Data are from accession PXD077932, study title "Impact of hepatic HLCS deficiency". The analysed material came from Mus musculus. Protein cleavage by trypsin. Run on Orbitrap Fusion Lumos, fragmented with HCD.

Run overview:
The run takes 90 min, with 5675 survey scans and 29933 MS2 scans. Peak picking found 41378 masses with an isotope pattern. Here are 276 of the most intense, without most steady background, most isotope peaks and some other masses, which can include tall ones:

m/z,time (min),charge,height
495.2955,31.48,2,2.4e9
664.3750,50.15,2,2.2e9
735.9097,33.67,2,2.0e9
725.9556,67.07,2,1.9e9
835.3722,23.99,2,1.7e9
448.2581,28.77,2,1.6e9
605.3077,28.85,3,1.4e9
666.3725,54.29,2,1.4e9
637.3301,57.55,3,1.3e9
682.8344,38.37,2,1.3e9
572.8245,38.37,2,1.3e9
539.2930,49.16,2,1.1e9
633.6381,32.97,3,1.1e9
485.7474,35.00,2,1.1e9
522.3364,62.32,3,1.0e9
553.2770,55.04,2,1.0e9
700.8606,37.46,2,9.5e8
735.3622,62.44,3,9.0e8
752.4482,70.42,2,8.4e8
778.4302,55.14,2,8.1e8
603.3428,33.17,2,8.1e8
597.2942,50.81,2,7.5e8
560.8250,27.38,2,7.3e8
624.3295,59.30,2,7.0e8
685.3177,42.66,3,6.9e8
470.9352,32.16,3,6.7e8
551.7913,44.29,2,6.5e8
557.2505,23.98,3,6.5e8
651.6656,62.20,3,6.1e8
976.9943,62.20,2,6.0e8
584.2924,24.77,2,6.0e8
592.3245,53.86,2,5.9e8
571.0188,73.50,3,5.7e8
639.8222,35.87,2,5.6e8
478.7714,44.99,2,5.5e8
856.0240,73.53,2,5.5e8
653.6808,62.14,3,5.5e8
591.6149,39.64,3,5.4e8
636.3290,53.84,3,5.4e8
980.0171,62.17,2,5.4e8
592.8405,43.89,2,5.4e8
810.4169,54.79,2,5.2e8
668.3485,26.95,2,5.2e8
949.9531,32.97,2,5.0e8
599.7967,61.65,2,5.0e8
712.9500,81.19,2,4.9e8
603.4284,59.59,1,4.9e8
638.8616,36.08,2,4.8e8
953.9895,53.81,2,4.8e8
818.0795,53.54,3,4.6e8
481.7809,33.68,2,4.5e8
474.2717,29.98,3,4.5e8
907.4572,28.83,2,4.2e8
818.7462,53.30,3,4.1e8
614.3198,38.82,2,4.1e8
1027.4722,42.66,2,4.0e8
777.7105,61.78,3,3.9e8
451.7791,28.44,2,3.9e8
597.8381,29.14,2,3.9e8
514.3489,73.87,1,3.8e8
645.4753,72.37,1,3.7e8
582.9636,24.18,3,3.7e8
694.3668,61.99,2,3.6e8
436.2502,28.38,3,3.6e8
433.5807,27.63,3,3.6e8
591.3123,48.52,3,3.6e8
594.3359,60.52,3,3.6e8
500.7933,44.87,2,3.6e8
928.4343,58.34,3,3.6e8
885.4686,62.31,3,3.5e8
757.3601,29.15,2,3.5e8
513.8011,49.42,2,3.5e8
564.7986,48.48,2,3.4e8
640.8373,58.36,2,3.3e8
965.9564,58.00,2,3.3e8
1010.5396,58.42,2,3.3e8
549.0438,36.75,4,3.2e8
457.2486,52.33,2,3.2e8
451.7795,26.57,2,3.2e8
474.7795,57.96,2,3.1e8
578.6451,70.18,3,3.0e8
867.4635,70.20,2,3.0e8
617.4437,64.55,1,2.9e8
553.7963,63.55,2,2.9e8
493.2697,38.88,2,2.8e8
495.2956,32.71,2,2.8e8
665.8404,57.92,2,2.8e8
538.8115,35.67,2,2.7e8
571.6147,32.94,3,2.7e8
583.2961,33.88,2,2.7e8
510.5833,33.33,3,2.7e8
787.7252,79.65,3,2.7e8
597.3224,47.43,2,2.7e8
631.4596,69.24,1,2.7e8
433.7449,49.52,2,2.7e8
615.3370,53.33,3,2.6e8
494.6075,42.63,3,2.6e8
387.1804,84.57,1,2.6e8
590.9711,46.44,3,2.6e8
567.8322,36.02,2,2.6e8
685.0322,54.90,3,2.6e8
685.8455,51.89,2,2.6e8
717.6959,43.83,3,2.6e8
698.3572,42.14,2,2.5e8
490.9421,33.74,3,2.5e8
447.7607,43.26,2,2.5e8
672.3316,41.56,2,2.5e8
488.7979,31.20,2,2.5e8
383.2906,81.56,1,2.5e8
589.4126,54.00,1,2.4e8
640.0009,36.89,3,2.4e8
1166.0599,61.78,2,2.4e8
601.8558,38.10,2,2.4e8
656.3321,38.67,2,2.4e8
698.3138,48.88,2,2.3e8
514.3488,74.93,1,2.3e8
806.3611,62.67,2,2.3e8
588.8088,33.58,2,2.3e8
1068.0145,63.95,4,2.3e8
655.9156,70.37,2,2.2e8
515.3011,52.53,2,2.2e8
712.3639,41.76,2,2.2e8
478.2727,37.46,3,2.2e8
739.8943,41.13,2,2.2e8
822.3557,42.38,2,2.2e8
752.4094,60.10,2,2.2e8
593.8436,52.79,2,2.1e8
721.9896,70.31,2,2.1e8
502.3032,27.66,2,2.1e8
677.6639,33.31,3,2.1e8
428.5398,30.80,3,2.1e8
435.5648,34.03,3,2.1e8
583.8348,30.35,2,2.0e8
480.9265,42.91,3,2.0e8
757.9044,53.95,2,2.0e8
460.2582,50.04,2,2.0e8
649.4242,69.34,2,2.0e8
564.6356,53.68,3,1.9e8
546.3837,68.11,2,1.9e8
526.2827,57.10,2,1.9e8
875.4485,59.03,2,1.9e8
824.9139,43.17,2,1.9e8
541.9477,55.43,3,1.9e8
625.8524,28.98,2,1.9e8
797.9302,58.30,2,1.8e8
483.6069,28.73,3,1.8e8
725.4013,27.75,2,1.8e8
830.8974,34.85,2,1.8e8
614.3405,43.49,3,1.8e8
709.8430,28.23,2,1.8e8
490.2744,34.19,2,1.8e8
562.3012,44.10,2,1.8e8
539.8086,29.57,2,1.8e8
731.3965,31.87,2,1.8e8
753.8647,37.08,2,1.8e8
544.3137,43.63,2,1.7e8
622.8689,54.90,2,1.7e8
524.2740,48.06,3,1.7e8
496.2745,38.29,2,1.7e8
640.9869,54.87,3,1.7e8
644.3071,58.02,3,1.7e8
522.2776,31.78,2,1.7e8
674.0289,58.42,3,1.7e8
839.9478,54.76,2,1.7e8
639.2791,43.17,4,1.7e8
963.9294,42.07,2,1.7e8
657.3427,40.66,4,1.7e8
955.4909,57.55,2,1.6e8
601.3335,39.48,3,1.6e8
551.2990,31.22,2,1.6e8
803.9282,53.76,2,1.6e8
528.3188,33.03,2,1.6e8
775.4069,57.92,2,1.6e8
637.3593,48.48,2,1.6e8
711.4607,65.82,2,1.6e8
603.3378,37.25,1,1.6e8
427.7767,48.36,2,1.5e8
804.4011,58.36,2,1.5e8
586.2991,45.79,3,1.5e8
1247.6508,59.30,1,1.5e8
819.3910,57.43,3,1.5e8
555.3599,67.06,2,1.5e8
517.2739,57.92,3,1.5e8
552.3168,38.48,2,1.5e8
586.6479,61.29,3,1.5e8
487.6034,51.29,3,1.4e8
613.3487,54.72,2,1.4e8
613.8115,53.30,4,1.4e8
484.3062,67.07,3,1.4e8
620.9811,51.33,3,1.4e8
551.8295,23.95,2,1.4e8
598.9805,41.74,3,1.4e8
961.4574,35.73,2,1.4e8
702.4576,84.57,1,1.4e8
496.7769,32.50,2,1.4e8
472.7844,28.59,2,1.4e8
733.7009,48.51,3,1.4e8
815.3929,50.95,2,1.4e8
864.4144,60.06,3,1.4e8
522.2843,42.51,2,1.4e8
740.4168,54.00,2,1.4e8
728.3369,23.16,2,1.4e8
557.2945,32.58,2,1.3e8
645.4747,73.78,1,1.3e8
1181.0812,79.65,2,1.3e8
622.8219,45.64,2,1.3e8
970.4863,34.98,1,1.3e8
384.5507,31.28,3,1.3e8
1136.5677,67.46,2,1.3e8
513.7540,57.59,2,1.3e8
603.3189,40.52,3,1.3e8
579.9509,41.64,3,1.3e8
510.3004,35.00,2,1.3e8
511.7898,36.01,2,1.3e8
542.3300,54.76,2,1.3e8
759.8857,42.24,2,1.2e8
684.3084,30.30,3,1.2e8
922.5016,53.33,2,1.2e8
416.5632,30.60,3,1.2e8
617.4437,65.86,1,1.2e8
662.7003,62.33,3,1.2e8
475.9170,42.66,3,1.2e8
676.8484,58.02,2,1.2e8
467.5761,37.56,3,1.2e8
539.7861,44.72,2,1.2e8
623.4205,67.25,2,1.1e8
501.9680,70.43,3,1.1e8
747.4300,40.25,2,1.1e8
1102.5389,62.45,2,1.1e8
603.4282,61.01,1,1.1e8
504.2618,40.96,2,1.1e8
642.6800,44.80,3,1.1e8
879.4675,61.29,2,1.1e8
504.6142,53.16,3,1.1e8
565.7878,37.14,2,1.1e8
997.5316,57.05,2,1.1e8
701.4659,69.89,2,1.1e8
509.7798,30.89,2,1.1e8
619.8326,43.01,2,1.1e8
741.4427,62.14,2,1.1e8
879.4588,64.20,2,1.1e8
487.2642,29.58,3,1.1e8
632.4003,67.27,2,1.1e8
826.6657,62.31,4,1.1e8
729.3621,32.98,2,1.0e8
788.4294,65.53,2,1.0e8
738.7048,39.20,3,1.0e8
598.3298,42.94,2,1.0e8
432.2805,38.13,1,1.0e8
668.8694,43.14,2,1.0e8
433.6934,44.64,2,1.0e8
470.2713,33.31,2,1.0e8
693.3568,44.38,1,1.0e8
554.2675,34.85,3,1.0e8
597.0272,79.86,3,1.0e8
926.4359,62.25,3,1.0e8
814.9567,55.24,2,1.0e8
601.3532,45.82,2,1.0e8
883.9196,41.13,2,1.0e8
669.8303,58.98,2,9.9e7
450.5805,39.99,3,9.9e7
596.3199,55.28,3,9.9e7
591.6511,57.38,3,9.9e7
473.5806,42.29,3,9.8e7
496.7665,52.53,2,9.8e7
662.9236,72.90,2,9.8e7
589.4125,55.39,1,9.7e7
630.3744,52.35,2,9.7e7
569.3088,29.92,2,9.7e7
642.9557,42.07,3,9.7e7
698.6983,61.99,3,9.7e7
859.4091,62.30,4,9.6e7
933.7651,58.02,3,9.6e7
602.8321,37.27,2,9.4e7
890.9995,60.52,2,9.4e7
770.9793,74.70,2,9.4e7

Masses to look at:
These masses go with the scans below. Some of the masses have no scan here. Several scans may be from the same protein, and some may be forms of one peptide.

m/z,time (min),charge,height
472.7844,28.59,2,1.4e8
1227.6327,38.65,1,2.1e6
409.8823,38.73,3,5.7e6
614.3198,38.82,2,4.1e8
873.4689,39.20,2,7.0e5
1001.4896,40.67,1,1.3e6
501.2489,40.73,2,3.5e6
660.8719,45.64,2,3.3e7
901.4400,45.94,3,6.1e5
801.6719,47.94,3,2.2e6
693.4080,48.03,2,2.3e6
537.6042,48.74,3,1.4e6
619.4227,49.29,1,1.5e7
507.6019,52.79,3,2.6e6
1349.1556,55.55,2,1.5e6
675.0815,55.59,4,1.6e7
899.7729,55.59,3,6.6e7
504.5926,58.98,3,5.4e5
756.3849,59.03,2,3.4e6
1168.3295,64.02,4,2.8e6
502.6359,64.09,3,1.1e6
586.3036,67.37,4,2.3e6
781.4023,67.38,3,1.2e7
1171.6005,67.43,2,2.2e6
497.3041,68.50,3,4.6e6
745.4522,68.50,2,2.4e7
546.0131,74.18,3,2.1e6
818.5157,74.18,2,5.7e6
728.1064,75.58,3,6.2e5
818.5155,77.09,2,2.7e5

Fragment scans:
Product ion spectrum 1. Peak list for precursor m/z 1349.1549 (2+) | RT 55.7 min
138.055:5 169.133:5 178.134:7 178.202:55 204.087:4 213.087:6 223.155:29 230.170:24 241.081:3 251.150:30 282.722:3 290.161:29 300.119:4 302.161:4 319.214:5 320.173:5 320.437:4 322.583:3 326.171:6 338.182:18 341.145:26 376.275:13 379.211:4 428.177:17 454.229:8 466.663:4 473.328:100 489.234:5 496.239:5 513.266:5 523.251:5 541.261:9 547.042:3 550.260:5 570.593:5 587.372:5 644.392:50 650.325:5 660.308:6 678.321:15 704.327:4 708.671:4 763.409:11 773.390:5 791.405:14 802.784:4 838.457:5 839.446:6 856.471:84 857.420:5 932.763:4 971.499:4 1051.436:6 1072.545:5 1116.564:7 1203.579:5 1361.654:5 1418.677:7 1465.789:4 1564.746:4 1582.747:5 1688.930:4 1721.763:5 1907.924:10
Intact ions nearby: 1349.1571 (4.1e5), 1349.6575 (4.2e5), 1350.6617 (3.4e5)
What it could be:
* HISPDQLPVEYGGTMTDPDGNPK[+229.1629]	0.99
From: SEC14-like protein 2 (Sec14l2, Q99J08)
Marked peaks: 376.275 y1; 473.328 y2; 587.372 y3; 644.392 y4; 856.471 y6; 971.499 y7; 1072.545 y8; 1203.579 y9; 1361.654 y11; 1418.677 y12; 251.150 b2; 338.182 b3; 550.260 b5; 678.321 b6; 791.405 b7; 1116.564 b10; 838.457 y6-H2O; 839.446 y6-NH3; 320.173 b3-H2O; 660.308 b6-H2O; 773.390 b7-H2O; 223.155 a2; 650.325 a6; 763.409 a7; 213.087 int PD; 300.119 int SPD; 326.171 int PVE; 341.145 int PDQ; 428.177 int SPDQ; 454.229 int PDQL; 489.234 int PVEY; 230.170 intact tag

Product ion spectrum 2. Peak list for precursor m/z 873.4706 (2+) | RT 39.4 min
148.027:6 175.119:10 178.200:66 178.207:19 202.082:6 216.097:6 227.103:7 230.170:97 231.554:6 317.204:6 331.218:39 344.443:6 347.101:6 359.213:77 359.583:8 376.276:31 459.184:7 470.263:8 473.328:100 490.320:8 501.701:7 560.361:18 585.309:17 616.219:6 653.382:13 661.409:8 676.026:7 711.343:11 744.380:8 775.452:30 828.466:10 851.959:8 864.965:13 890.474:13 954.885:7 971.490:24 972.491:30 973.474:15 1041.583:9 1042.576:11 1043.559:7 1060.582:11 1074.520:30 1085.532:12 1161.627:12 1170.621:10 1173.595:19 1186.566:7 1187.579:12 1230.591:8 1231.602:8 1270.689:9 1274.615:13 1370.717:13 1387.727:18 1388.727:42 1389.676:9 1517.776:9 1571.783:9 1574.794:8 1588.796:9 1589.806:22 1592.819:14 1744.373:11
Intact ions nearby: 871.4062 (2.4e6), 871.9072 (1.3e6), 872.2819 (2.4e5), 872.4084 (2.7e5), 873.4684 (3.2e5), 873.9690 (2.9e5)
What it could be:
* [+229.1629]-EPETGLDNTSPK[+229.1629]	0.99
From: Cyclin-G-associated kinase (Gak, Q99KY4)
Marked peaks: 376.276 y1; 473.328 y2; 560.361 y3; 661.409 y4; 775.452 y5; 890.474 y6; 1060.582 y8; 1161.627 y9; 1387.727 y11; 359.213 b1; 585.309 b3; 971.490 b7; 1085.532 b8; 1042.576 y8-H2O; 1043.559 y8-NH3; 331.218 a1; 864.965 parent-NH3(2+); 216.097 int NT; 227.103 int PE; 230.170 intact tag

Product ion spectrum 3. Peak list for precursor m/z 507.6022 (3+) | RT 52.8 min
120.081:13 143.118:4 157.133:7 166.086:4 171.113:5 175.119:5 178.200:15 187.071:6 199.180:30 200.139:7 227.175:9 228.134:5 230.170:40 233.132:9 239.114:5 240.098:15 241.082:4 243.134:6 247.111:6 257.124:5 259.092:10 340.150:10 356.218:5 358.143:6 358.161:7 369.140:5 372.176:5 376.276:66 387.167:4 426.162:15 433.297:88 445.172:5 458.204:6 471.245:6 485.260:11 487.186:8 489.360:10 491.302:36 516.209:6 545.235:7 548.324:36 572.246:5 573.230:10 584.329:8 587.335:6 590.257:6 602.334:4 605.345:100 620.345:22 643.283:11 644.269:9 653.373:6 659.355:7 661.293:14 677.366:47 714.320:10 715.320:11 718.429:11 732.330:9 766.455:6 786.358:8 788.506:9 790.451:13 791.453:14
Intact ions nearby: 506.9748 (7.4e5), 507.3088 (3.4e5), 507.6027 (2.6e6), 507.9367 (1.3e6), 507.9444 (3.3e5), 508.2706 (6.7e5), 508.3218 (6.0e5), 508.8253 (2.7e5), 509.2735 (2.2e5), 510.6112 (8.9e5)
What it could be:
* QQEGFAAALGDGK[+229.1629]	0.99
From: Large ribosomal subunit protein bL20m (Mrpl20, Q9CQL4)
Marked peaks: 376.276 y1; 433.297 y2; 548.324 y3; 605.345 y4; 718.429 y5; 257.124 b2; 590.257 b5; 661.293 b6; 732.330 b7; 587.335 y4-H2O; 239.114 b2-H2O; 240.098 b2-NH3; 369.140 b3-NH3; 426.162 b4-NH3; 572.246 b5-H2O; 573.230 b5-NH3; 643.283 b6-H2O; 644.269 b6-NH3; 714.320 b7-H2O; 143.118 int LG-CO; 171.113 int LG; 187.071 int EG; 120.081 imm. F; 230.170 intact tag

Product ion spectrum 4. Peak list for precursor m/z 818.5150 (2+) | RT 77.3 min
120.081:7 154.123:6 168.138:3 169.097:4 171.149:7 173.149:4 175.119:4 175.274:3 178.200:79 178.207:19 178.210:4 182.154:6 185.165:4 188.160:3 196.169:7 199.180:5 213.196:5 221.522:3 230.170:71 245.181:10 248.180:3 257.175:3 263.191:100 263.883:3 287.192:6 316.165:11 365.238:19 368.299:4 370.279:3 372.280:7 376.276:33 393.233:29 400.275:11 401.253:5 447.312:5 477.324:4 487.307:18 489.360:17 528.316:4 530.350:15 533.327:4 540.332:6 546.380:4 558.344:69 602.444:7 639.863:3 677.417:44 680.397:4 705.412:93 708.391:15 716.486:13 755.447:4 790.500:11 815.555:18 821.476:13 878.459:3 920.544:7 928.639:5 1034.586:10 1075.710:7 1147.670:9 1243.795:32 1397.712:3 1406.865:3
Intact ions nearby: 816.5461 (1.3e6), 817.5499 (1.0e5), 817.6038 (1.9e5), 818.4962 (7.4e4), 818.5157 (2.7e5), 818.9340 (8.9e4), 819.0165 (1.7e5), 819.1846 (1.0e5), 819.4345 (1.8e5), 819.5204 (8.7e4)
What it could be:
* [+229.1629]-YPAFIVNLIK[+229.1629]	0.99
From: Large ribosomal subunit protein bL20m (Mrpl20, Q9CQL4)
Marked peaks: 376.276 y1; 489.360 y2; 602.444 y3; 716.486 y4; 815.555 y5; 928.639 y6; 1075.710 y7; 1243.795 y9; 393.233 b1; 708.391 b4; 821.476 b5; 920.544 b6; 1034.586 b7; 1147.670 b8; 365.238 a1; 533.327 a3; 680.397 a4; 316.165 int PAF; 528.316 int PAFIV; 120.081 imm. F; 230.170 intact tag

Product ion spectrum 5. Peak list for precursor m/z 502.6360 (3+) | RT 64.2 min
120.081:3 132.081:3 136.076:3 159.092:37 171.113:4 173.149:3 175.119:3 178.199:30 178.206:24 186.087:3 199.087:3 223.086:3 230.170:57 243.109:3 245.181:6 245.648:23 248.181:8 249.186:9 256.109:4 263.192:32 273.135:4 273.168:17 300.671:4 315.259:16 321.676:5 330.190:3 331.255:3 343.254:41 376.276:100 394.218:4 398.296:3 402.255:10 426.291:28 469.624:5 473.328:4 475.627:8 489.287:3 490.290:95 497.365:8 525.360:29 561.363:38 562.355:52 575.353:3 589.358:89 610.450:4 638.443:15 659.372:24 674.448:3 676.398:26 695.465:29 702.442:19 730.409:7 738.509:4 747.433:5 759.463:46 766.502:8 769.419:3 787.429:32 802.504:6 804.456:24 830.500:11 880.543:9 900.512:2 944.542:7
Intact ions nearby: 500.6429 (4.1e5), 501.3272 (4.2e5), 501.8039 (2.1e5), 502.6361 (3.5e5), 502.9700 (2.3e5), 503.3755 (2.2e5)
What it could be:
* [+229.1629]-IM[+15.9949]VLGANWK[+229.1629]	0.99
From: SEC14-like protein 2 (Sec14l2, Q99J08)
Marked peaks: 376.276 y1; 562.355 y2; 676.398 y3; 747.433 y4; 804.456 y5; 343.254 b1; 490.290 b2; 589.358 b3; 702.442 b4; 759.463 b5; 830.500 b6; 944.542 b7; 273.168 y2-NH3(2+); 659.372 y3-NH3; 330.190 y3-NH3(2+); 730.409 y4-NH3; 787.429 y5-NH3; 394.218 y5-NH3(2+); 900.512 y6-NH3; 426.291 b2-CH4SO; 525.360 b3-CH4SO; 638.443 b4-CH4SO; 695.465 b5-CH4SO; 766.502 b6-CH4SO; 880.543 b7-CH4SO; 315.259 a1; 561.363 a3; 674.448 a4; 802.504 a6; 171.113 int LG; 186.087 int AN; 243.109 int GAN; 159.092 imm. W; 230.170 intact tag

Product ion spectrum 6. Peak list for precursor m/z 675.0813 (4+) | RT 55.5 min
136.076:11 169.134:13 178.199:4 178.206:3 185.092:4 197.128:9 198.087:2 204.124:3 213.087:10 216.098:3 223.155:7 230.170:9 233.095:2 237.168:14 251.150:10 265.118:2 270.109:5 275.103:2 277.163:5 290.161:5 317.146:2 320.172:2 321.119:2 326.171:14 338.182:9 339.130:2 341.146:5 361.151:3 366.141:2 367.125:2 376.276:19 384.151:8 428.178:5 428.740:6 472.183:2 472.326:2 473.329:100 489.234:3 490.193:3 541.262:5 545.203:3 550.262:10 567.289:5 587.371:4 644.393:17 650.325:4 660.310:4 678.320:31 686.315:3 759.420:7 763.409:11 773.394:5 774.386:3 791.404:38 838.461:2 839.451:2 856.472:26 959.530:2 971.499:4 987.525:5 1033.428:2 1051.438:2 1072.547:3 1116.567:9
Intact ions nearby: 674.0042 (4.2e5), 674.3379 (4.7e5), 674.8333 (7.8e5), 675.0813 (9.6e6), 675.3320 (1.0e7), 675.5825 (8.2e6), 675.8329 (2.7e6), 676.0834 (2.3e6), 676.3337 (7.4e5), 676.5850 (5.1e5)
Same neutral mass as scan 1, in a different charge state and at about the same time. Shared peaks include that scan's b10, y1, y2, y3, y4, y6, y7 and y8.
What it could be:
* HISPDQLPVEYGGTMTDPDGNPK[+229.1629]	0.99
From: SEC14-like protein 2 (Sec14l2, Q99J08)
Marked peaks: 376.276 y1; 473.329 y2; 237.168 y2(2+); 587.371 y3; 644.393 y4; 759.420 y5; 856.472 y6; 428.740 y6(2+); 971.499 y7; 1072.547 y8; 251.150 b2; 338.182 b3; 550.262 b5; 678.320 b6; 791.404 b7; 987.525 b9; 1116.567 b10; 838.461 y6-H2O; 839.451 y6-NH3; 320.172 b3-H2O; 660.310 b6-H2O; 773.394 b7-H2O; 223.155 a2; 650.325 a6; 763.409 a7; 959.530 a9; 169.134 int PV-CO; 185.092 int SP; 197.128 int PV; 198.087 int GGT-H2O; 213.087 int PD; 216.098 int GGT; 233.095 int TM; 270.109 int PDG; 326.171 int PVE; 341.146 int PDQ; 384.151 int PDGN; 428.178 int SPDQ; 489.234 int PVEY; 136.076 imm. Y; 230.170 intact tag

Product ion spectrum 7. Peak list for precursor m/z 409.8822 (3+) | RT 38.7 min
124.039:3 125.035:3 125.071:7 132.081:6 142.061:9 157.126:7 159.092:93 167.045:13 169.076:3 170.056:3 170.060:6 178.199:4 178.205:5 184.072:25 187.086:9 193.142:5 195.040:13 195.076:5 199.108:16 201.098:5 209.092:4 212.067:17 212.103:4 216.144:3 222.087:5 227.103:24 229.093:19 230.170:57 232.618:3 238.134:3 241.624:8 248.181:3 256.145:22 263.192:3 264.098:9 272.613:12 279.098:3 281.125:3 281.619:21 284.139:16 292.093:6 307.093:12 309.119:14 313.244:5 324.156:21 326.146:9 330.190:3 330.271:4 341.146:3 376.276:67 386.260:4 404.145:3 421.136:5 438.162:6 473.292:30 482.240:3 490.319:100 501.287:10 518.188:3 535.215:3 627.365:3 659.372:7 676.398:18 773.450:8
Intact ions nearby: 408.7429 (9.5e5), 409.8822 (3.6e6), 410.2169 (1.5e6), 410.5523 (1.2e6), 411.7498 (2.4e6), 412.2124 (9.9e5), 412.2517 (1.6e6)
What it could be:
* NNPEPWNK[+229.1629]	0.99
From: Cytochrome c oxidase subunit NDUFA4 (Ndufa4, Q62425)
Marked peaks: 376.276 y1; 490.319 y2; 676.398 y3; 773.450 y4; 229.093 b2; 326.146 b3; 473.292 y2-NH3; 659.372 y3-NH3; 330.190 y3-NH3(2+); 212.067 b2-NH3; 309.119 b3-NH3; 438.162 b4-NH3; 535.215 b5-NH3; 201.098 a2; 199.108 int PE-CO; 209.092 int PE-H2O; 212.103 int NP; 227.103 int PE; 256.145 int PW-CO; 284.139 int PW; 324.156 int PEP; 341.146 int NPE; 159.092 imm. W; 230.170 intact tag

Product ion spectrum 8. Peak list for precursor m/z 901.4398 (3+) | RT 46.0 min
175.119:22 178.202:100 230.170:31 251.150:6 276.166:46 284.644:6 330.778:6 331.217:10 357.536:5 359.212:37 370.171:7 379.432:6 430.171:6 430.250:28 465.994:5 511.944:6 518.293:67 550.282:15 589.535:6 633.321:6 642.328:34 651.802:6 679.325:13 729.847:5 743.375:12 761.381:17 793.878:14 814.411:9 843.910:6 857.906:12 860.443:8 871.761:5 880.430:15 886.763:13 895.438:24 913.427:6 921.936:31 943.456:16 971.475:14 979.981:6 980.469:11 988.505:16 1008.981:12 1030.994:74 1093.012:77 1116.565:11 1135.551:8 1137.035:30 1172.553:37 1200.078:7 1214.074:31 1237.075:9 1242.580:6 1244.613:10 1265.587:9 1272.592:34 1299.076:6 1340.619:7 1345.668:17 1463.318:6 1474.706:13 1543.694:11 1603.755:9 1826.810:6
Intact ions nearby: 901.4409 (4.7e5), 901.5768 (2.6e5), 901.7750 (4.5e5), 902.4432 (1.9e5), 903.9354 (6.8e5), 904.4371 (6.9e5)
What it could be:
* [+229.1629]-EAPDTAEREETQQQVQDLETR	0.99
From: Homer protein homolog 3 (Homer3, Q99JP6)
Marked peaks: 175.119 y1; 276.166 y2; 518.293 y4; 633.321 y5; 761.381 y6; 860.443 y7; 988.505 y8; 1116.565 y9; 1244.613 y10; 1345.668 y11; 1474.706 y12; 1603.755 y13; 880.430 y14(2+); 980.469 y16(2+); 1030.994 y17(2+); 1137.035 y19(2+); 1172.553 y20(2+); 359.212 b1; 430.250 b2; 642.328 b4; 743.375 b5; 814.411 b6; 943.456 b7; 550.282 b8(2+); 679.325 b10(2+); 729.847 b11(2+); 793.878 b12(2+); 857.906 b13(2+); 921.936 b14(2+); 971.475 b15(2+); 1093.012 b17(2+); 1214.074 b19(2+); 1340.619 b10-NH3; 913.427 b14-NH3(2+); 331.217 a1; 895.438 parent-H2O(3+); 230.170 intact tag

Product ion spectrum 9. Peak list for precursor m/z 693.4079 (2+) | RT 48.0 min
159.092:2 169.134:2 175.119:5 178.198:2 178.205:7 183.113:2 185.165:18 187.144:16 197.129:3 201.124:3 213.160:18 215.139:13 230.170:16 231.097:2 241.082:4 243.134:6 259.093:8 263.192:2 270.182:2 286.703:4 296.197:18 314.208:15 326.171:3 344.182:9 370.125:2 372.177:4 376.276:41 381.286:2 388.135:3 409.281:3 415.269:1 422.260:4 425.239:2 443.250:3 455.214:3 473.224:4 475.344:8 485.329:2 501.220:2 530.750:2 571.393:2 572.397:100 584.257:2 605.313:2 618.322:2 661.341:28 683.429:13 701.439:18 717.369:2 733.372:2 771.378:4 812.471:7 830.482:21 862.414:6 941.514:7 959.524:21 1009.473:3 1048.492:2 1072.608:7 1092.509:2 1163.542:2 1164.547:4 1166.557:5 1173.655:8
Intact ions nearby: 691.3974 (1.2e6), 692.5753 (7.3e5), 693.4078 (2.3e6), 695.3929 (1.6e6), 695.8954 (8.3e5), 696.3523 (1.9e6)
What it could be:
* IVTLEEEPVK[+229.1629]	0.99
From: Dual E2 ubiquitin-conjugating enzyme/E3 ubiquitin-protein ligase BIRC6 (Birc6, O88738)
Marked peaks: 376.276 y1; 475.344 y2; 572.397 y3; 701.439 y4; 830.482 y5; 959.524 y6; 1072.608 y7; 1173.655 y8; 213.160 b2; 314.208 b3; 683.429 y4-H2O; 812.471 y5-H2O; 941.514 y6-H2O; 296.197 b3-H2O; 409.281 b4-H2O; 185.165 a2; 169.134 int PV-CO; 183.113 int VT-H2O; 187.144 int TL-CO; 197.129 int PV; 201.124 int VT; 215.139 int TL; 231.097 int EE-CO; 241.082 int EE-H2O; 243.134 int LE; 259.093 int EE; 326.171 int EPV; 344.182 int TLE; 370.125 int EEE-H2O; 372.177 int LEE; 388.135 int EEE; 443.250 int VTLE; 455.214 int EEPV; 473.224 int TLEE; 501.220 int LEEE; 230.170 intact tag

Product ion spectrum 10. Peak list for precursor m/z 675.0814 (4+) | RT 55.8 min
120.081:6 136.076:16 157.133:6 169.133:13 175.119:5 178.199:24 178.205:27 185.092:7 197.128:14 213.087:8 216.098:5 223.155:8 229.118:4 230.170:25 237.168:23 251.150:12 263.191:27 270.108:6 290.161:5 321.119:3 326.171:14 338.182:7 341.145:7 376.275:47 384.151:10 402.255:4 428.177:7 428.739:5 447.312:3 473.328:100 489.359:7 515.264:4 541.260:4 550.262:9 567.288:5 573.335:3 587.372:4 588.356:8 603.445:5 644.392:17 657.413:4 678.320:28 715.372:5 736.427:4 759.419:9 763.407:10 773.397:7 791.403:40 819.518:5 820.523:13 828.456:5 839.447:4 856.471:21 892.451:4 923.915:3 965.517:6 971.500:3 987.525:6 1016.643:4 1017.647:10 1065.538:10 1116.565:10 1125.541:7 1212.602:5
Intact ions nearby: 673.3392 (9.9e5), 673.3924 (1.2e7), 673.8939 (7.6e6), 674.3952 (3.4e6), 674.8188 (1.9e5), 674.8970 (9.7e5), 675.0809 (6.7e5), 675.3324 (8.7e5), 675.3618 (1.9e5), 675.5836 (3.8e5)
The same precursor as scan 6 and at about the same time. Recurring here: that scan's y2, y2(2+), y3, y4, y5, y6, y6(2+) and y7.
What it could be:
* HISPDQLPVEYGGTMTDPDGNPK[+229.1629]	0.99
From: SEC14-like protein 2 (Sec14l2, Q99J08)
Marked peaks: 376.275 y1; 473.328 y2; 237.168 y2(2+); 587.372 y3; 644.392 y4; 759.419 y5; 856.471 y6; 428.739 y6(2+); 971.500 y7; 251.150 b2; 338.182 b3; 550.262 b5; 678.320 b6; 791.403 b7; 987.525 b9; 1116.565 b10; 839.447 y6-NH3; 773.397 b7-H2O; 223.155 a2; 763.407 a7; 169.133 int PV-CO; 185.092 int SP; 197.128 int PV; 213.087 int PD; 216.098 int GGT; 229.118 int VE; 270.108 int PDG; 326.171 int PVE; 341.145 int PDQ; 384.151 int PDGN; 428.177 int SPDQ; 136.076 imm. Y; 230.170 intact tag

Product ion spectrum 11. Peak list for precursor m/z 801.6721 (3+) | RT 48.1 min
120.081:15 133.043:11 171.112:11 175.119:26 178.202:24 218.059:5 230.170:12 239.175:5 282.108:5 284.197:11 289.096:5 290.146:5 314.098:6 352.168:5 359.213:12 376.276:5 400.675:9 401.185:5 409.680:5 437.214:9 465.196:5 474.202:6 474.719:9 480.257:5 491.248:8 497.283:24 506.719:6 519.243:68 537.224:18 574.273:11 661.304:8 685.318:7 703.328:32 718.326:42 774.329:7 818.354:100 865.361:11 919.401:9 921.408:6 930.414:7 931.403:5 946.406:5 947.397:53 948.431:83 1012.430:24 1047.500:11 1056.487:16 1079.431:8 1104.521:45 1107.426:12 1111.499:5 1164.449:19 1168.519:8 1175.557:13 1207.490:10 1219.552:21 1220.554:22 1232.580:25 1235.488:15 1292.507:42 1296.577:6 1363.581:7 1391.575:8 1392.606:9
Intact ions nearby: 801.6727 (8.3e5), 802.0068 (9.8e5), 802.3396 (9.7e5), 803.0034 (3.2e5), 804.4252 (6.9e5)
What it could be:
* [+229.1629]-EC[+57.0215]PSDEC[+57.0215]GAGVFM[+15.9949]GSHFDR	0.99
From: Ubiquitin-ribosomal protein eS31 fusion protein (Rps27a, P62983)
Marked peaks: 175.119 y1; 290.146 y2; 437.214 y3; 574.273 y4; 661.304 y5; 718.326 y6; 865.361 y7; 1012.430 y8; 506.719 y8(2+); 1111.499 y9; 1168.519 y10; 1296.577 y12; 359.213 b1; 519.243 b2; 703.328 b4; 818.354 b5; 947.397 b6; 1107.426 b7; 1164.449 b8; 1235.488 b9; 1292.507 b10; 1391.575 b11; 948.431 y8-CH4SO; 474.719 y8-CH4SO(2+); 1047.500 y9-CH4SO; 1104.521 y10-CH4SO; 1175.557 y11-CH4SO; 1232.580 y12-CH4SO; 1392.606 y13-CH4SO; 685.318 b4-H2O; 491.248 a2; 919.401 a6; 1079.431 a7; 1207.490 a9; 1363.581 a11; 218.059 int C[+57.0215]G; 289.096 int C[+57.0215]GA; 120.081 imm. F; 133.043 imm. C(cam); 230.170 intact tag

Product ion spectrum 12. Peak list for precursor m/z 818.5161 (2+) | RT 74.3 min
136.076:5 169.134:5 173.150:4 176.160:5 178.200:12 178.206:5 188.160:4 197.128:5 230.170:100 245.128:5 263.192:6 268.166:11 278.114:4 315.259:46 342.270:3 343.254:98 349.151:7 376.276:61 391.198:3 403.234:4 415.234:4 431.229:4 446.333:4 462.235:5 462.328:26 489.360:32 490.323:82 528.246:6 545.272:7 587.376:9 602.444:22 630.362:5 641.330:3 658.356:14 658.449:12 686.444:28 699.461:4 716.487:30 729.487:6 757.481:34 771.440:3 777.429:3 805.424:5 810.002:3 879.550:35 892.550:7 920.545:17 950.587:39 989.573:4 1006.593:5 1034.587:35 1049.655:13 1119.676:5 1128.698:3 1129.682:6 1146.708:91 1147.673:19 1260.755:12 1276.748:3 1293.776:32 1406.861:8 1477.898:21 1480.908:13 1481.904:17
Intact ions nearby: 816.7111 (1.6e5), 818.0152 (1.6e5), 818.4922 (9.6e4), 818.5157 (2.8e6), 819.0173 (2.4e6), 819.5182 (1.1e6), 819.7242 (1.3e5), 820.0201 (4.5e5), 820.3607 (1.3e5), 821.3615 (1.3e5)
What it could be:
* [+229.1629]-LFPVAYNLIK[+229.1629]	0.99
From: SEC14-like protein 2 (Sec14l2, Q99J08)
Marked peaks: 376.276 y1; 489.360 y2; 602.444 y3; 716.487 y4; 879.550 y5; 950.587 y6; 1049.655 y7; 1146.708 y8; 1293.776 y9; 343.254 b1; 490.323 b2; 587.376 b3; 686.444 b4; 757.481 b5; 920.545 b6; 1034.587 b7; 1147.673 b8; 1260.755 b9; 699.461 y4-NH3; 1276.748 y9-NH3; 315.259 a1; 462.328 a2; 658.449 a4; 729.487 a5; 892.550 a6; 1006.593 a7; 1119.676 a8; 810.002 parent-NH3(2+); 169.134 int PV-CO; 197.128 int PV; 245.128 int FP; 268.166 int PVA; 278.114 int YN; 349.151 int AYN; 391.198 int YNL; 415.234 int FPVA; 431.229 int PVAY; 462.235 int AYNL; 545.272 int PVAYN; 658.356 int PVAYNL; 136.076 imm. Y; 230.170 intact tag

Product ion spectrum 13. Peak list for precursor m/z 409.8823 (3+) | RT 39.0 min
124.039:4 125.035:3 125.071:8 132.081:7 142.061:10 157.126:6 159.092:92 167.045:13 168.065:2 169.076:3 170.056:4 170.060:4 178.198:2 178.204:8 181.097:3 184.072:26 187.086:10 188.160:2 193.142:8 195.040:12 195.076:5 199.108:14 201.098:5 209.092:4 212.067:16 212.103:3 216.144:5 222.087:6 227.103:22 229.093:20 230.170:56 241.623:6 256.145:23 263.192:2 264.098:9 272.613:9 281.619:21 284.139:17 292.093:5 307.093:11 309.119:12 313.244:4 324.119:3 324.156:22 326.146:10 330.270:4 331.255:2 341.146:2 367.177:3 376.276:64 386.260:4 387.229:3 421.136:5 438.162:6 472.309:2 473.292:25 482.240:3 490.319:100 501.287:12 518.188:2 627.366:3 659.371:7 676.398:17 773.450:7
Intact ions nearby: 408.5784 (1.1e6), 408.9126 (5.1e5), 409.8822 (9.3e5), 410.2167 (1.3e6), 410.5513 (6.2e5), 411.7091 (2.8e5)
The same precursor as scan 7 and at about the same time. The peaks in common include scan 7's b2, b3, y1, y2, y3 and y4.
What it could be:
* NNPEPWNK[+229.1629]	0.99
From: Cytochrome c oxidase subunit NDUFA4 (Ndufa4, Q62425)
Marked peaks: 376.276 y1; 490.319 y2; 676.398 y3; 773.450 y4; 387.229 y4(2+); 229.093 b2; 326.146 b3; 472.309 y2-H2O; 473.292 y2-NH3; 659.371 y3-NH3; 212.067 b2-NH3; 309.119 b3-NH3; 438.162 b4-NH3; 201.098 a2; 199.108 int PE-CO; 209.092 int PE-H2O; 212.103 int NP; 227.103 int PE; 256.145 int PW-CO; 284.139 int PW; 324.156 int PEP; 341.146 int NPE; 159.092 imm. W; 230.170 intact tag

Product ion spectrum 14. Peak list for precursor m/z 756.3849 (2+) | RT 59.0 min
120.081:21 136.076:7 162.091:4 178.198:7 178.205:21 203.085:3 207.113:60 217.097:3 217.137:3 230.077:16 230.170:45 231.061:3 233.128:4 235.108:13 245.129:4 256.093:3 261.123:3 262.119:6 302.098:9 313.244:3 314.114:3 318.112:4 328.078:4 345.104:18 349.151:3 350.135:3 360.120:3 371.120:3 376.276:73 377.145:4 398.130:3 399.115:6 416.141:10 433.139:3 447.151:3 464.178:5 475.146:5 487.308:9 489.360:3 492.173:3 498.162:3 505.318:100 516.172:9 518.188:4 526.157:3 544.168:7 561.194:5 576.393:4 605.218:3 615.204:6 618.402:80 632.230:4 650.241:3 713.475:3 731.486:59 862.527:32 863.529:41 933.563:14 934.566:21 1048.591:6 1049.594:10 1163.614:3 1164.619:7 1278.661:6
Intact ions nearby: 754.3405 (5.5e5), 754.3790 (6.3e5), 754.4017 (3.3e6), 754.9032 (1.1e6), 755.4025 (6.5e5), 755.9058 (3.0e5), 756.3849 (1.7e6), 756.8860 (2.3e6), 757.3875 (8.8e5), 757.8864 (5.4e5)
What it could be:
* SFNDDAMLIEK[+229.1629]	0.99
From: Methylcrotonoyl-CoA carboxylase subunit alpha, mitochondrial (Mccc1, Q99MR8)
Marked peaks: 376.276 y1; 505.318 y2; 618.402 y3; 731.486 y4; 862.527 y5; 933.563 y6; 1048.591 y7; 1163.614 y8; 235.108 b2; 349.151 b3; 464.178 b4; 650.241 b6; 487.308 y2-H2O; 713.475 y4-H2O; 217.097 b2-H2O; 447.151 b4-NH3; 561.194 b5-H2O; 632.230 b6-H2O; 207.113 a2; 203.085 int AM; 230.077 int ND; 231.061 int DD; 262.119 int FN; 302.098 int DDA; 318.112 int DAM; 345.104 int NDD; 377.145 int FND; 416.141 int NDDA; 433.139 int DDAM; 492.173 int FNDD; 120.081 imm. F; 230.170 intact tag

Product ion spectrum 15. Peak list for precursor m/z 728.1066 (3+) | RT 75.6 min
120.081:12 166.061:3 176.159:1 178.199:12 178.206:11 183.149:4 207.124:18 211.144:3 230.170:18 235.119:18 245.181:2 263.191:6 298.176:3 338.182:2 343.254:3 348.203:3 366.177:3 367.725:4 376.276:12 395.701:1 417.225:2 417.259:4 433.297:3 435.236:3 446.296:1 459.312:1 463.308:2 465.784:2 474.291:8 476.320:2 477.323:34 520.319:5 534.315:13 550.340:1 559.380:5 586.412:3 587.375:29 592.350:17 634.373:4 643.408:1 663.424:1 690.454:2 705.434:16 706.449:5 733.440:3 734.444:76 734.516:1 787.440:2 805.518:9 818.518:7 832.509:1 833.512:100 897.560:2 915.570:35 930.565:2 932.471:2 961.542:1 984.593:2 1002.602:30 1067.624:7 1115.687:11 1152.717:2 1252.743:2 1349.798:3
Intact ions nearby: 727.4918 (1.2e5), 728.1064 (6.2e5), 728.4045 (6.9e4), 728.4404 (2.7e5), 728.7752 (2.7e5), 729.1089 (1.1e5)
What it could be:
* [+229.1629]-PFIFVPHISPLLDTK[+229.1629]	0.99
From: Secernin-3 (Scrn3, Q3TMH2)
Marked peaks: 376.276 y1; 477.323 y2; 592.350 y3; 705.434 y4; 818.518 y5; 915.570 y6; 1002.602 y7; 1115.687 y8; 1252.743 y9; 1349.798 y10; 474.291 b2; 587.375 b3; 734.444 b4; 833.512 b5; 930.565 b6; 1067.624 b7; 534.315 b7(2+); 634.373 b9(2+); 459.312 y2-H2O; 897.560 y6-H2O; 984.593 y7-H2O; 446.296 a2; 559.380 a3; 706.449 a4; 805.518 a5; 183.149 int PL-CO; 207.124 int PH-CO; 211.144 int PL; 235.119 int PH; 298.176 int ISP; 338.182 int HIS; 348.203 int PHI; 435.236 int PHIS; 120.081 imm. F; 230.170 intact tag

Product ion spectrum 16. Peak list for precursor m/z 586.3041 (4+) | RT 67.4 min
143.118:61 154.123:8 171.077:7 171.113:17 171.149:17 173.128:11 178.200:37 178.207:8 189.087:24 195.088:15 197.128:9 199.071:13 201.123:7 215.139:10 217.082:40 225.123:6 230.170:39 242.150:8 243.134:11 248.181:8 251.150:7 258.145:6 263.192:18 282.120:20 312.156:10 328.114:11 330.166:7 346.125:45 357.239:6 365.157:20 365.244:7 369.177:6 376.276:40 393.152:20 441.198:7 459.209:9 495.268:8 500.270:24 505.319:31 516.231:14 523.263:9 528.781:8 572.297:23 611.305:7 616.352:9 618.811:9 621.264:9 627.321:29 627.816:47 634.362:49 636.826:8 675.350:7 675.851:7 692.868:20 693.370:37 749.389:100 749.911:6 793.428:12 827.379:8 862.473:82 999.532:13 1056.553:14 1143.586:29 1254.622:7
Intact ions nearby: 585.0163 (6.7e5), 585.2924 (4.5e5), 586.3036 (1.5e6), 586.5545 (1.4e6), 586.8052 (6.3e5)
What it could be:
* AVSEEIESILQSGHLDEEK[+229.1629]	0.99
From: Secernin-3 (Scrn3, Q3TMH2)
Marked peaks: 376.276 y1; 505.319 y2; 634.362 y3; 749.389 y4; 862.473 y5; 999.532 y6; 500.270 y6(2+); 1056.553 y7; 528.781 y7(2+); 1143.586 y8; 572.297 y8(2+); 692.868 y10(2+); 171.113 b2; 258.145 b3; 516.231 b5; 616.352 y3-H2O; 1254.622 y9-NH3; 627.321 y9-H2O(2+); 627.816 y9-NH3(2+); 369.177 b4-H2O; 611.305 b6-H2O; 827.379 b8-H2O; 143.118 a2; 173.128 int SI-CO; 189.087 int SE-CO; 195.088 int GH; 199.071 int SE-H2O; 201.123 int SI; 215.139 int EI-CO; 217.082 int SE; 225.123 int EI-H2O; 242.150 int LQ; 243.134 int EI; 251.150 int HL; 282.120 int SGH; 312.156 int IES-H2O; 328.114 int SEE-H2O; 330.166 int IES; 346.125 int SEE; 459.209 int SEEI; 230.170 intact tag

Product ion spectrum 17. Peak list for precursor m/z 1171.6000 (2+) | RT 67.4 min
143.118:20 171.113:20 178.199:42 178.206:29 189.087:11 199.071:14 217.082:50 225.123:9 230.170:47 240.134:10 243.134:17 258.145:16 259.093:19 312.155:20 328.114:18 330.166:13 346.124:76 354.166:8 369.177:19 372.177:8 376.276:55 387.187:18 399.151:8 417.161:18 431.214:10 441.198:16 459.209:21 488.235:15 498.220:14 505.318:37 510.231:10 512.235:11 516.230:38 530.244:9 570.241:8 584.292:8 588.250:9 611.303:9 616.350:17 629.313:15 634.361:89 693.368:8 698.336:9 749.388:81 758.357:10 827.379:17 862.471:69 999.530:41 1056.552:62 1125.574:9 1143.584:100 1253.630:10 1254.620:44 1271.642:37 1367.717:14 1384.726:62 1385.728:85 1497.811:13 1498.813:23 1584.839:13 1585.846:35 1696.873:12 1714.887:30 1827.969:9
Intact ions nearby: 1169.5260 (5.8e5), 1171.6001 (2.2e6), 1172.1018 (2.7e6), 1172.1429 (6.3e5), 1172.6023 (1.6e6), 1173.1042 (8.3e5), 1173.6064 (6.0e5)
Same neutral mass as scan 16, in a different charge state and at about the same time. Shared peaks include that scan's y1, y2, y3, y4, y5, y6, y7 and y8.
What it could be:
* AVSEEIESILQSGHLDEEK[+229.1629]	0.99
From: Secernin-3 (Scrn3, Q3TMH2)
Marked peaks: 376.276 y1; 505.318 y2; 634.361 y3; 749.388 y4; 862.471 y5; 999.530 y6; 1056.552 y7; 1143.584 y8; 1271.642 y9; 1384.726 y10; 1497.811 y11; 1584.839 y12; 171.113 b2; 258.145 b3; 387.187 b4; 516.230 b5; 629.313 b6; 758.357 b7; 616.350 y3-H2O; 1125.574 y8-H2O; 1253.630 y9-H2O; 1254.620 y9-NH3; 1696.873 y13-NH3; 240.134 b3-H2O; 369.177 b4-H2O; 498.220 b5-H2O; 611.303 b6-H2O; 827.379 b8-H2O; 143.118 a2; 488.235 a5; 189.087 int SE-CO; 199.071 int SE-H2O; 217.082 int SE; 225.123 int EI-H2O; 243.134 int EI; 259.093 int EE; 312.155 int IES-H2O; 328.114 int SEE-H2O; 330.166 int IES; 346.124 int SEE; 354.166 int EEI-H2O; 372.177 int EEI; 459.209 int SEEI; 230.170 intact tag; 1385.728 y10+i; 1498.813 y11+i

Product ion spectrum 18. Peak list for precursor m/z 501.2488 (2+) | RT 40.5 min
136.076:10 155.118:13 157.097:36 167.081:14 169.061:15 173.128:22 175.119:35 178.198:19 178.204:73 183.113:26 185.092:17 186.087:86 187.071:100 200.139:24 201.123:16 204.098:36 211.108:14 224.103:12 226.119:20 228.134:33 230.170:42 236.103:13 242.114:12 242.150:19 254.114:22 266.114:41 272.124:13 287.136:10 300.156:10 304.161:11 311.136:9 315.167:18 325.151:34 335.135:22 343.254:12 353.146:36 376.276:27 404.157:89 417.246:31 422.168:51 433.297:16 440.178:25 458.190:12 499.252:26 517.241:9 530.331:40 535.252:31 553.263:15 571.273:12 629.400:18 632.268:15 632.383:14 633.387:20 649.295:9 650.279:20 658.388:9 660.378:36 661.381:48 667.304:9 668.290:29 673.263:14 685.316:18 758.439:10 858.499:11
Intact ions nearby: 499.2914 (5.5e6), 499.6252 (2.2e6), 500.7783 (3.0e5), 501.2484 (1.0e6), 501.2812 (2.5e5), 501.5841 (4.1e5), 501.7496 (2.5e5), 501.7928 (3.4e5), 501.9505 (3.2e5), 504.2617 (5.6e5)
What it could be:
* EGPSSLNLQG	0.99
From: Clustered mitochondria protein homolog (Cluh, Q5SW19)
Marked peaks: 204.098 y2; 187.071 b2; 458.190 b5; 571.273 b6; 685.316 b7; 186.087 y2-H2O; 300.156 y3-NH3; 169.061 b2-H2O; 266.114 b3-H2O; 353.146 b4-H2O; 440.178 b5-H2O; 553.263 b6-H2O; 667.304 b7-H2O; 668.290 b7-NH3; 224.103 int GPS-H2O; 242.114 int GPS; 254.114 int PSS-H2O; 272.124 int PSS; 315.167 int SLN; 499.252 int PSSLN

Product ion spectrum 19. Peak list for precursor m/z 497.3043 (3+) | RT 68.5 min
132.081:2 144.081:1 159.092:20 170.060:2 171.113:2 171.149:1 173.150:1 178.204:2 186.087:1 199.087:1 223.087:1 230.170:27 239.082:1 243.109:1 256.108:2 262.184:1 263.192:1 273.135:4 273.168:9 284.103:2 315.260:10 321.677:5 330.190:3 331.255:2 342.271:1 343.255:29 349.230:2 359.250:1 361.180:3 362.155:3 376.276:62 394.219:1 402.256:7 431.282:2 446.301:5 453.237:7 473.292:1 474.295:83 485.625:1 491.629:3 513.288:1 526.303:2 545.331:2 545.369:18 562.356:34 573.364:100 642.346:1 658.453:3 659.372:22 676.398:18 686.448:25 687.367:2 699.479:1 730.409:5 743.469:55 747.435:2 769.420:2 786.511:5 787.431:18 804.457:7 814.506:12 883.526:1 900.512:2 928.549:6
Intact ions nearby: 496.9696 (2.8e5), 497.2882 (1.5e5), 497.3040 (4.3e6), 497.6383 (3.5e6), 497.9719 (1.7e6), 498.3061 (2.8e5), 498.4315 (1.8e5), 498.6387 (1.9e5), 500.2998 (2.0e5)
Compared with scan 5, this peptide measures about 16.00 Da lighter. Shared peaks include that scan's b1, y1, y2, y3, y4 and y5. Moved by the same mass: that scan's b2 to 474.295, b3 to 573.364, b4 to 686.448, b5 to 743.469, b6 to 814.506.
What it could be:
* [+229.1629]-IMVLGANWK[+229.1629]	0.99
From: SEC14-like protein 2 (Sec14l2, Q99J08)
Marked peaks: 376.276 y1; 562.356 y2; 676.398 y3; 747.435 y4; 804.457 y5; 343.255 b1; 474.295 b2; 573.364 b3; 686.448 b4; 743.469 b5; 814.506 b6; 928.549 b7; 359.250 y1-NH3; 545.331 y2-NH3; 273.168 y2-NH3(2+); 659.372 y3-NH3; 330.190 y3-NH3(2+); 730.409 y4-NH3; 787.431 y5-NH3; 394.219 y5-NH3(2+); 900.512 y6-NH3; 315.260 a1; 446.301 a2; 545.369 a3; 658.453 a4; 786.511 a6; 491.629 parent-NH3(3+); 171.113 int LG; 186.087 int AN; 243.109 int GAN; 159.092 imm. W; 230.170 intact tag

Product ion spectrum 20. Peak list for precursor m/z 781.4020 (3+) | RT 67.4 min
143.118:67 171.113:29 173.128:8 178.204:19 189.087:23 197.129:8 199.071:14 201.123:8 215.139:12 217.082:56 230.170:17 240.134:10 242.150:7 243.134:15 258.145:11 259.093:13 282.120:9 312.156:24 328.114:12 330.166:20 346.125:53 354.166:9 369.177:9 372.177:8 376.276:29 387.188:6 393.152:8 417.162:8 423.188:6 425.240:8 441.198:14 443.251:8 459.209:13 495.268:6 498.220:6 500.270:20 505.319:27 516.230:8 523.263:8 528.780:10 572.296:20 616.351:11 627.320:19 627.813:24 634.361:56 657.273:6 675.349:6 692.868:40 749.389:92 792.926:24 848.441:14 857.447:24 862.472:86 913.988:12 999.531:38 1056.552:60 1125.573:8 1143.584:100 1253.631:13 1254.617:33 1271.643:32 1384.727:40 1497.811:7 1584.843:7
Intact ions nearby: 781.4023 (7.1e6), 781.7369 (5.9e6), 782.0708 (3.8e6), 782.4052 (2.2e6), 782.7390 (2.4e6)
The same neutral mass as scan 17, in a different charge state and at about the same time. Shared peaks include that scan's y5, y6, y7, y8, y9, y10, y11 and y12.
What it could be:
* AVSEEIESILQSGHLDEEK[+229.1629]	0.99
From: Secernin-3 (Scrn3, Q3TMH2)
Marked peaks: 376.276 y1; 505.319 y2; 634.361 y3; 749.389 y4; 862.472 y5; 999.531 y6; 500.270 y6(2+); 1056.552 y7; 528.780 y7(2+); 1143.584 y8; 572.296 y8(2+); 1271.643 y9; 1384.727 y10; 692.868 y10(2+); 1497.811 y11; 1584.843 y12; 792.926 y12(2+); 857.447 y13(2+); 913.988 y14(2+); 171.113 b2; 258.145 b3; 387.188 b4; 516.230 b5; 616.351 y3-H2O; 1125.573 y8-H2O; 1253.631 y9-H2O; 1254.617 y9-NH3; 627.320 y9-H2O(2+); 627.813 y9-NH3(2+); 848.441 y13-H2O(2+); 240.134 b3-H2O; 369.177 b4-H2O; 498.220 b5-H2O; 143.118 a2; 173.128 int SI-CO; 189.087 int SE-CO; 199.071 int SE-H2O; 201.123 int SI; 215.139 int EI-CO; 217.082 int SE; 242.150 int LQ; 243.134 int EI; 259.093 int EE; 282.120 int SGH; 312.156 int IES-H2O; 328.114 int SEE-H2O; 330.166 int IES; 346.125 int SEE; 354.166 int EEI-H2O; 372.177 int EEI; 443.251 int IESI; 459.209 int SEEI; 230.170 intact tag

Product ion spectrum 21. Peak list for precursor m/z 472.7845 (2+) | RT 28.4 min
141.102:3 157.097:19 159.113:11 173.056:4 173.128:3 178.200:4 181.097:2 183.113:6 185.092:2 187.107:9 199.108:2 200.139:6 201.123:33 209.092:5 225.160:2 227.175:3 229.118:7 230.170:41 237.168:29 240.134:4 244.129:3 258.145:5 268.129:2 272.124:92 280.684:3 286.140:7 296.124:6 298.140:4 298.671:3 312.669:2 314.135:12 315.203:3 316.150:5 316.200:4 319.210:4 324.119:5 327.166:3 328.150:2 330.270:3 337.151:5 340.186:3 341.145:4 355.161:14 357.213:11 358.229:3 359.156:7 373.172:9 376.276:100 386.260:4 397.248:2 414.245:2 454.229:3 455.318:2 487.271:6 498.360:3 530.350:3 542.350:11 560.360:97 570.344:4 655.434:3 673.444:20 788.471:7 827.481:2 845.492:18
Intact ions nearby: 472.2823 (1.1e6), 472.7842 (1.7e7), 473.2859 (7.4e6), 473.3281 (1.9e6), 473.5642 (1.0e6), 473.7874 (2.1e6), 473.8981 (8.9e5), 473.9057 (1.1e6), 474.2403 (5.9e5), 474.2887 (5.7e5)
What it could be:
* VGDLSPK[+229.1629]	0.99
From: SEC14-like protein 2 (Sec14l2, Q99J08)
Marked peaks: 376.276 y1; 560.360 y3; 673.444 y4; 788.471 y5; 845.492 y6; 157.097 b2; 272.124 b3; 455.318 y2-H2O; 542.350 y3-H2O; 655.434 y4-H2O; 827.481 y6-H2O; 414.245 y6-H2O(2+); 454.229 b5-H2O; 244.129 a3; 173.056 int GD; 173.128 int LS-CO; 183.113 int LS-H2O; 185.092 int SP; 201.123 int LS; 229.118 int DL; 286.140 int GDL; 298.140 int DLS-H2O; 316.150 int DLS; 373.172 int GDLS; 230.170 intact tag

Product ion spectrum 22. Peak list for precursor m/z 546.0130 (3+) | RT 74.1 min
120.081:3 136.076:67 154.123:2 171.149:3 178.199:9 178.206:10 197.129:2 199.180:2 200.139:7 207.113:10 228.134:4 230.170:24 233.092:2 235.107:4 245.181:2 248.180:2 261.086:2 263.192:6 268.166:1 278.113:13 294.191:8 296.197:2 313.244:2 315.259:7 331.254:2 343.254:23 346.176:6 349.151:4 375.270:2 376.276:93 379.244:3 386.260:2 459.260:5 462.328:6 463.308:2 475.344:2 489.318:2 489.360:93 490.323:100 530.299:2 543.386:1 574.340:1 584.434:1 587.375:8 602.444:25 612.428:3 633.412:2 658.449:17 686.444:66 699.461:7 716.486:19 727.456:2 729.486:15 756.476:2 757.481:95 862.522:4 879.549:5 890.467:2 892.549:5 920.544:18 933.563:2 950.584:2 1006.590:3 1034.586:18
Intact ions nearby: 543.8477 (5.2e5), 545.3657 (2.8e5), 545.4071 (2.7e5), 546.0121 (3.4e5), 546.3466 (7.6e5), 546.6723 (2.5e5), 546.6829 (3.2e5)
Same neutral mass as scan 12, at another charge and at about the same time. Recurring here: that scan's b6, b7, y1, y2, y3, y4, y5 and y6.
What it could be:
* [+229.1629]-LFPVAYNLIK[+229.1629]	0.99
From: SEC14-like protein 2 (Sec14l2, Q99J08)
Marked peaks: 376.276 y1; 489.360 y2; 245.181 y2(2+); 602.444 y3; 716.486 y4; 879.549 y5; 950.584 y6; 343.254 b1; 490.323 b2; 587.375 b3; 686.444 b4; 757.481 b5; 920.544 b6; 1034.586 b7; 584.434 y3-H2O; 699.461 y4-NH3; 862.522 y5-NH3; 933.563 y6-NH3; 315.259 a1; 462.328 a2; 658.449 a4; 729.486 a5; 892.549 a6; 1006.590 a7; 197.129 int PV; 200.139 int NL-CO; 207.113 int AY-CO; 228.134 int NL; 235.107 int AY; 268.166 int PVA; 278.113 int YN; 349.151 int AYN; 120.081 imm. F; 136.076 imm. Y; 230.170 intact tag

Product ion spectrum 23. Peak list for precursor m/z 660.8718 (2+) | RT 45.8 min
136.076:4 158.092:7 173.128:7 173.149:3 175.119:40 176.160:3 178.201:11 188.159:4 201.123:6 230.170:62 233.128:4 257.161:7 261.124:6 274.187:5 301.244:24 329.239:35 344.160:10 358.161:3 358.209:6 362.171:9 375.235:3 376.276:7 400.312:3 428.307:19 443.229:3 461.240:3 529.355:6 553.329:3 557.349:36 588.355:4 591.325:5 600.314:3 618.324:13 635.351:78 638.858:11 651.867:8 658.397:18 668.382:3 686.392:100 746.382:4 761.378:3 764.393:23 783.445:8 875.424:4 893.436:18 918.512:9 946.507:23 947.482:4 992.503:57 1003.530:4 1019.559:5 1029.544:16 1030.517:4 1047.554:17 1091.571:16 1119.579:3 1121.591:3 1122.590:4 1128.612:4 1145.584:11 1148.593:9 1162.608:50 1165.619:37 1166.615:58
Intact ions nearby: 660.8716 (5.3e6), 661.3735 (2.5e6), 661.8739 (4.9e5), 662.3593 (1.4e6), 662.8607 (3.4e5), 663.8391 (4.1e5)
What it could be:
* [+229.1629]-VVEEPYTVR	0.99
From: Clustered mitochondria protein homolog (Cluh, Q5SW19)
Marked peaks: 175.119 y1; 274.187 y2; 375.235 y3; 635.351 y5; 764.393 y6; 893.436 y7; 992.503 y8; 329.239 b1; 428.307 b2; 557.349 b3; 686.392 b4; 783.445 b5; 946.507 b6; 1047.554 b7; 158.092 y1-NH3; 257.161 y2-NH3; 358.209 y3-NH3; 618.324 y5-NH3; 746.382 y6-H2O; 875.424 y7-H2O; 668.382 b4-H2O; 1029.544 b7-H2O; 1128.612 b8-H2O; 301.244 a1; 400.312 a2; 529.355 a3; 658.397 a4; 918.512 a6; 1019.559 a7; 651.867 parent-H2O(2+); 173.128 int TV-CO; 201.123 int TV; 233.128 int PY-CO; 261.124 int PY; 344.160 int PYT-H2O; 358.161 int VEE; 362.171 int PYT; 461.240 int PYTV; 136.076 imm. Y; 230.170 intact tag

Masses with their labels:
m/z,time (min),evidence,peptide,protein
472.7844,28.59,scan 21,VGDLSPK[+229.1629],Sec14l2
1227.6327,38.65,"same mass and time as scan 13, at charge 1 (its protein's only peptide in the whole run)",NNPEPWNK[+229.1629],Ndufa4 (rests on one peptide)
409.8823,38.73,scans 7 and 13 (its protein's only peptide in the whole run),NNPEPWNK[+229.1629],Ndufa4 (rests on one peptide)
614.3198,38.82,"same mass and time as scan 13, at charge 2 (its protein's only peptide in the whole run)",NNPEPWNK[+229.1629],Ndufa4 (rests on one peptide)
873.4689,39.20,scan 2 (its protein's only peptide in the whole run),[+229.1629]-EPETGLDNTSPK[+229.1629],Gak (rests on one peptide)
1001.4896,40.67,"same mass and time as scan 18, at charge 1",EGPSSLNLQG,Cluh
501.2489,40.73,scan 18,EGPSSLNLQG,Cluh
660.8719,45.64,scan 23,[+229.1629]-VVEEPYTVR,Cluh
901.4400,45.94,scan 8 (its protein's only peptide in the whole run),[+229.1629]-EAPDTAEREETQQQVQDLETR,Homer3 (rests on one peptide)
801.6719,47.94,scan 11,[+229.1629]-EC[+57.0215]PSDEC[+57.0215]GAGVFM[+15.9949]GSHFDR,Rps27a
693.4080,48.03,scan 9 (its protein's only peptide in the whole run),IVTLEEEPVK[+229.1629],Birc6 (rests on one peptide)
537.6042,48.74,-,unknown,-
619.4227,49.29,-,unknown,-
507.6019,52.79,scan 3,QQEGFAAALGDGK[+229.1629],Mrpl20
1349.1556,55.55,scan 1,HISPDQLPVEYGGTMTDPDGNPK[+229.1629],Sec14l2
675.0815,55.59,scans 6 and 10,HISPDQLPVEYGGTMTDPDGNPK[+229.1629],Sec14l2
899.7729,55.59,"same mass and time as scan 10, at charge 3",HISPDQLPVEYGGTMTDPDGNPK[+229.1629],Sec14l2
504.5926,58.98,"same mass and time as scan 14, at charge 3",SFNDDAMLIEK[+229.1629],Mccc1
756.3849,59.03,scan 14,SFNDDAMLIEK[+229.1629],Mccc1
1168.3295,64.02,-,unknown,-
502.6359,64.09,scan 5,[+229.1629]-IM[+15.9949]VLGANWK[+229.1629],Sec14l2
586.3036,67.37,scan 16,AVSEEIESILQSGHLDEEK[+229.1629],Scrn3
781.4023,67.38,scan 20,AVSEEIESILQSGHLDEEK[+229.1629],Scrn3
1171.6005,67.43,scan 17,AVSEEIESILQSGHLDEEK[+229.1629],Scrn3
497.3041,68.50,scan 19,[+229.1629]-IMVLGANWK[+229.1629],Sec14l2
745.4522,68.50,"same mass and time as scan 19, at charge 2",[+229.1629]-IMVLGANWK[+229.1629],Sec14l2
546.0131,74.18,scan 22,[+229.1629]-LFPVAYNLIK[+229.1629],Sec14l2
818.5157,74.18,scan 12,[+229.1629]-LFPVAYNLIK[+229.1629],Sec14l2
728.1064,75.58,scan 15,[+229.1629]-PFIFVPHISPLLDTK[+229.1629],Scrn3
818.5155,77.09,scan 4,[+229.1629]-YPAFIVNLIK[+229.1629],Mrpl20

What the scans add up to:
- Scans 1, 5, 6, 10, 12, 19, 21 and 22: 4 peptides of SEC14-like protein 2 (Sec14l2, Q99J08). These scans cover residues 5-11, 197-206, 217-225 and 231-253 of its 403 residues.
- Scans 3 and 4: 2 peptides of Large ribosomal subunit protein bL20m (Mrpl20, Q9CQL4). These scans cover residues 83-92 and 124-136 of its 149 residues.
- Scans 15, 16, 17 and 20: 2 peptides of Secernin-3 (Scrn3, Q3TMH2). These scans cover residues 309-323 and 378-396 of its 418 residues.
- Scans 18 and 23: 2 peptides of Clustered mitochondria protein homolog (Cluh, Q5SW19). These scans cover residues 118-126 and 1306-1315 of its 1315 residues.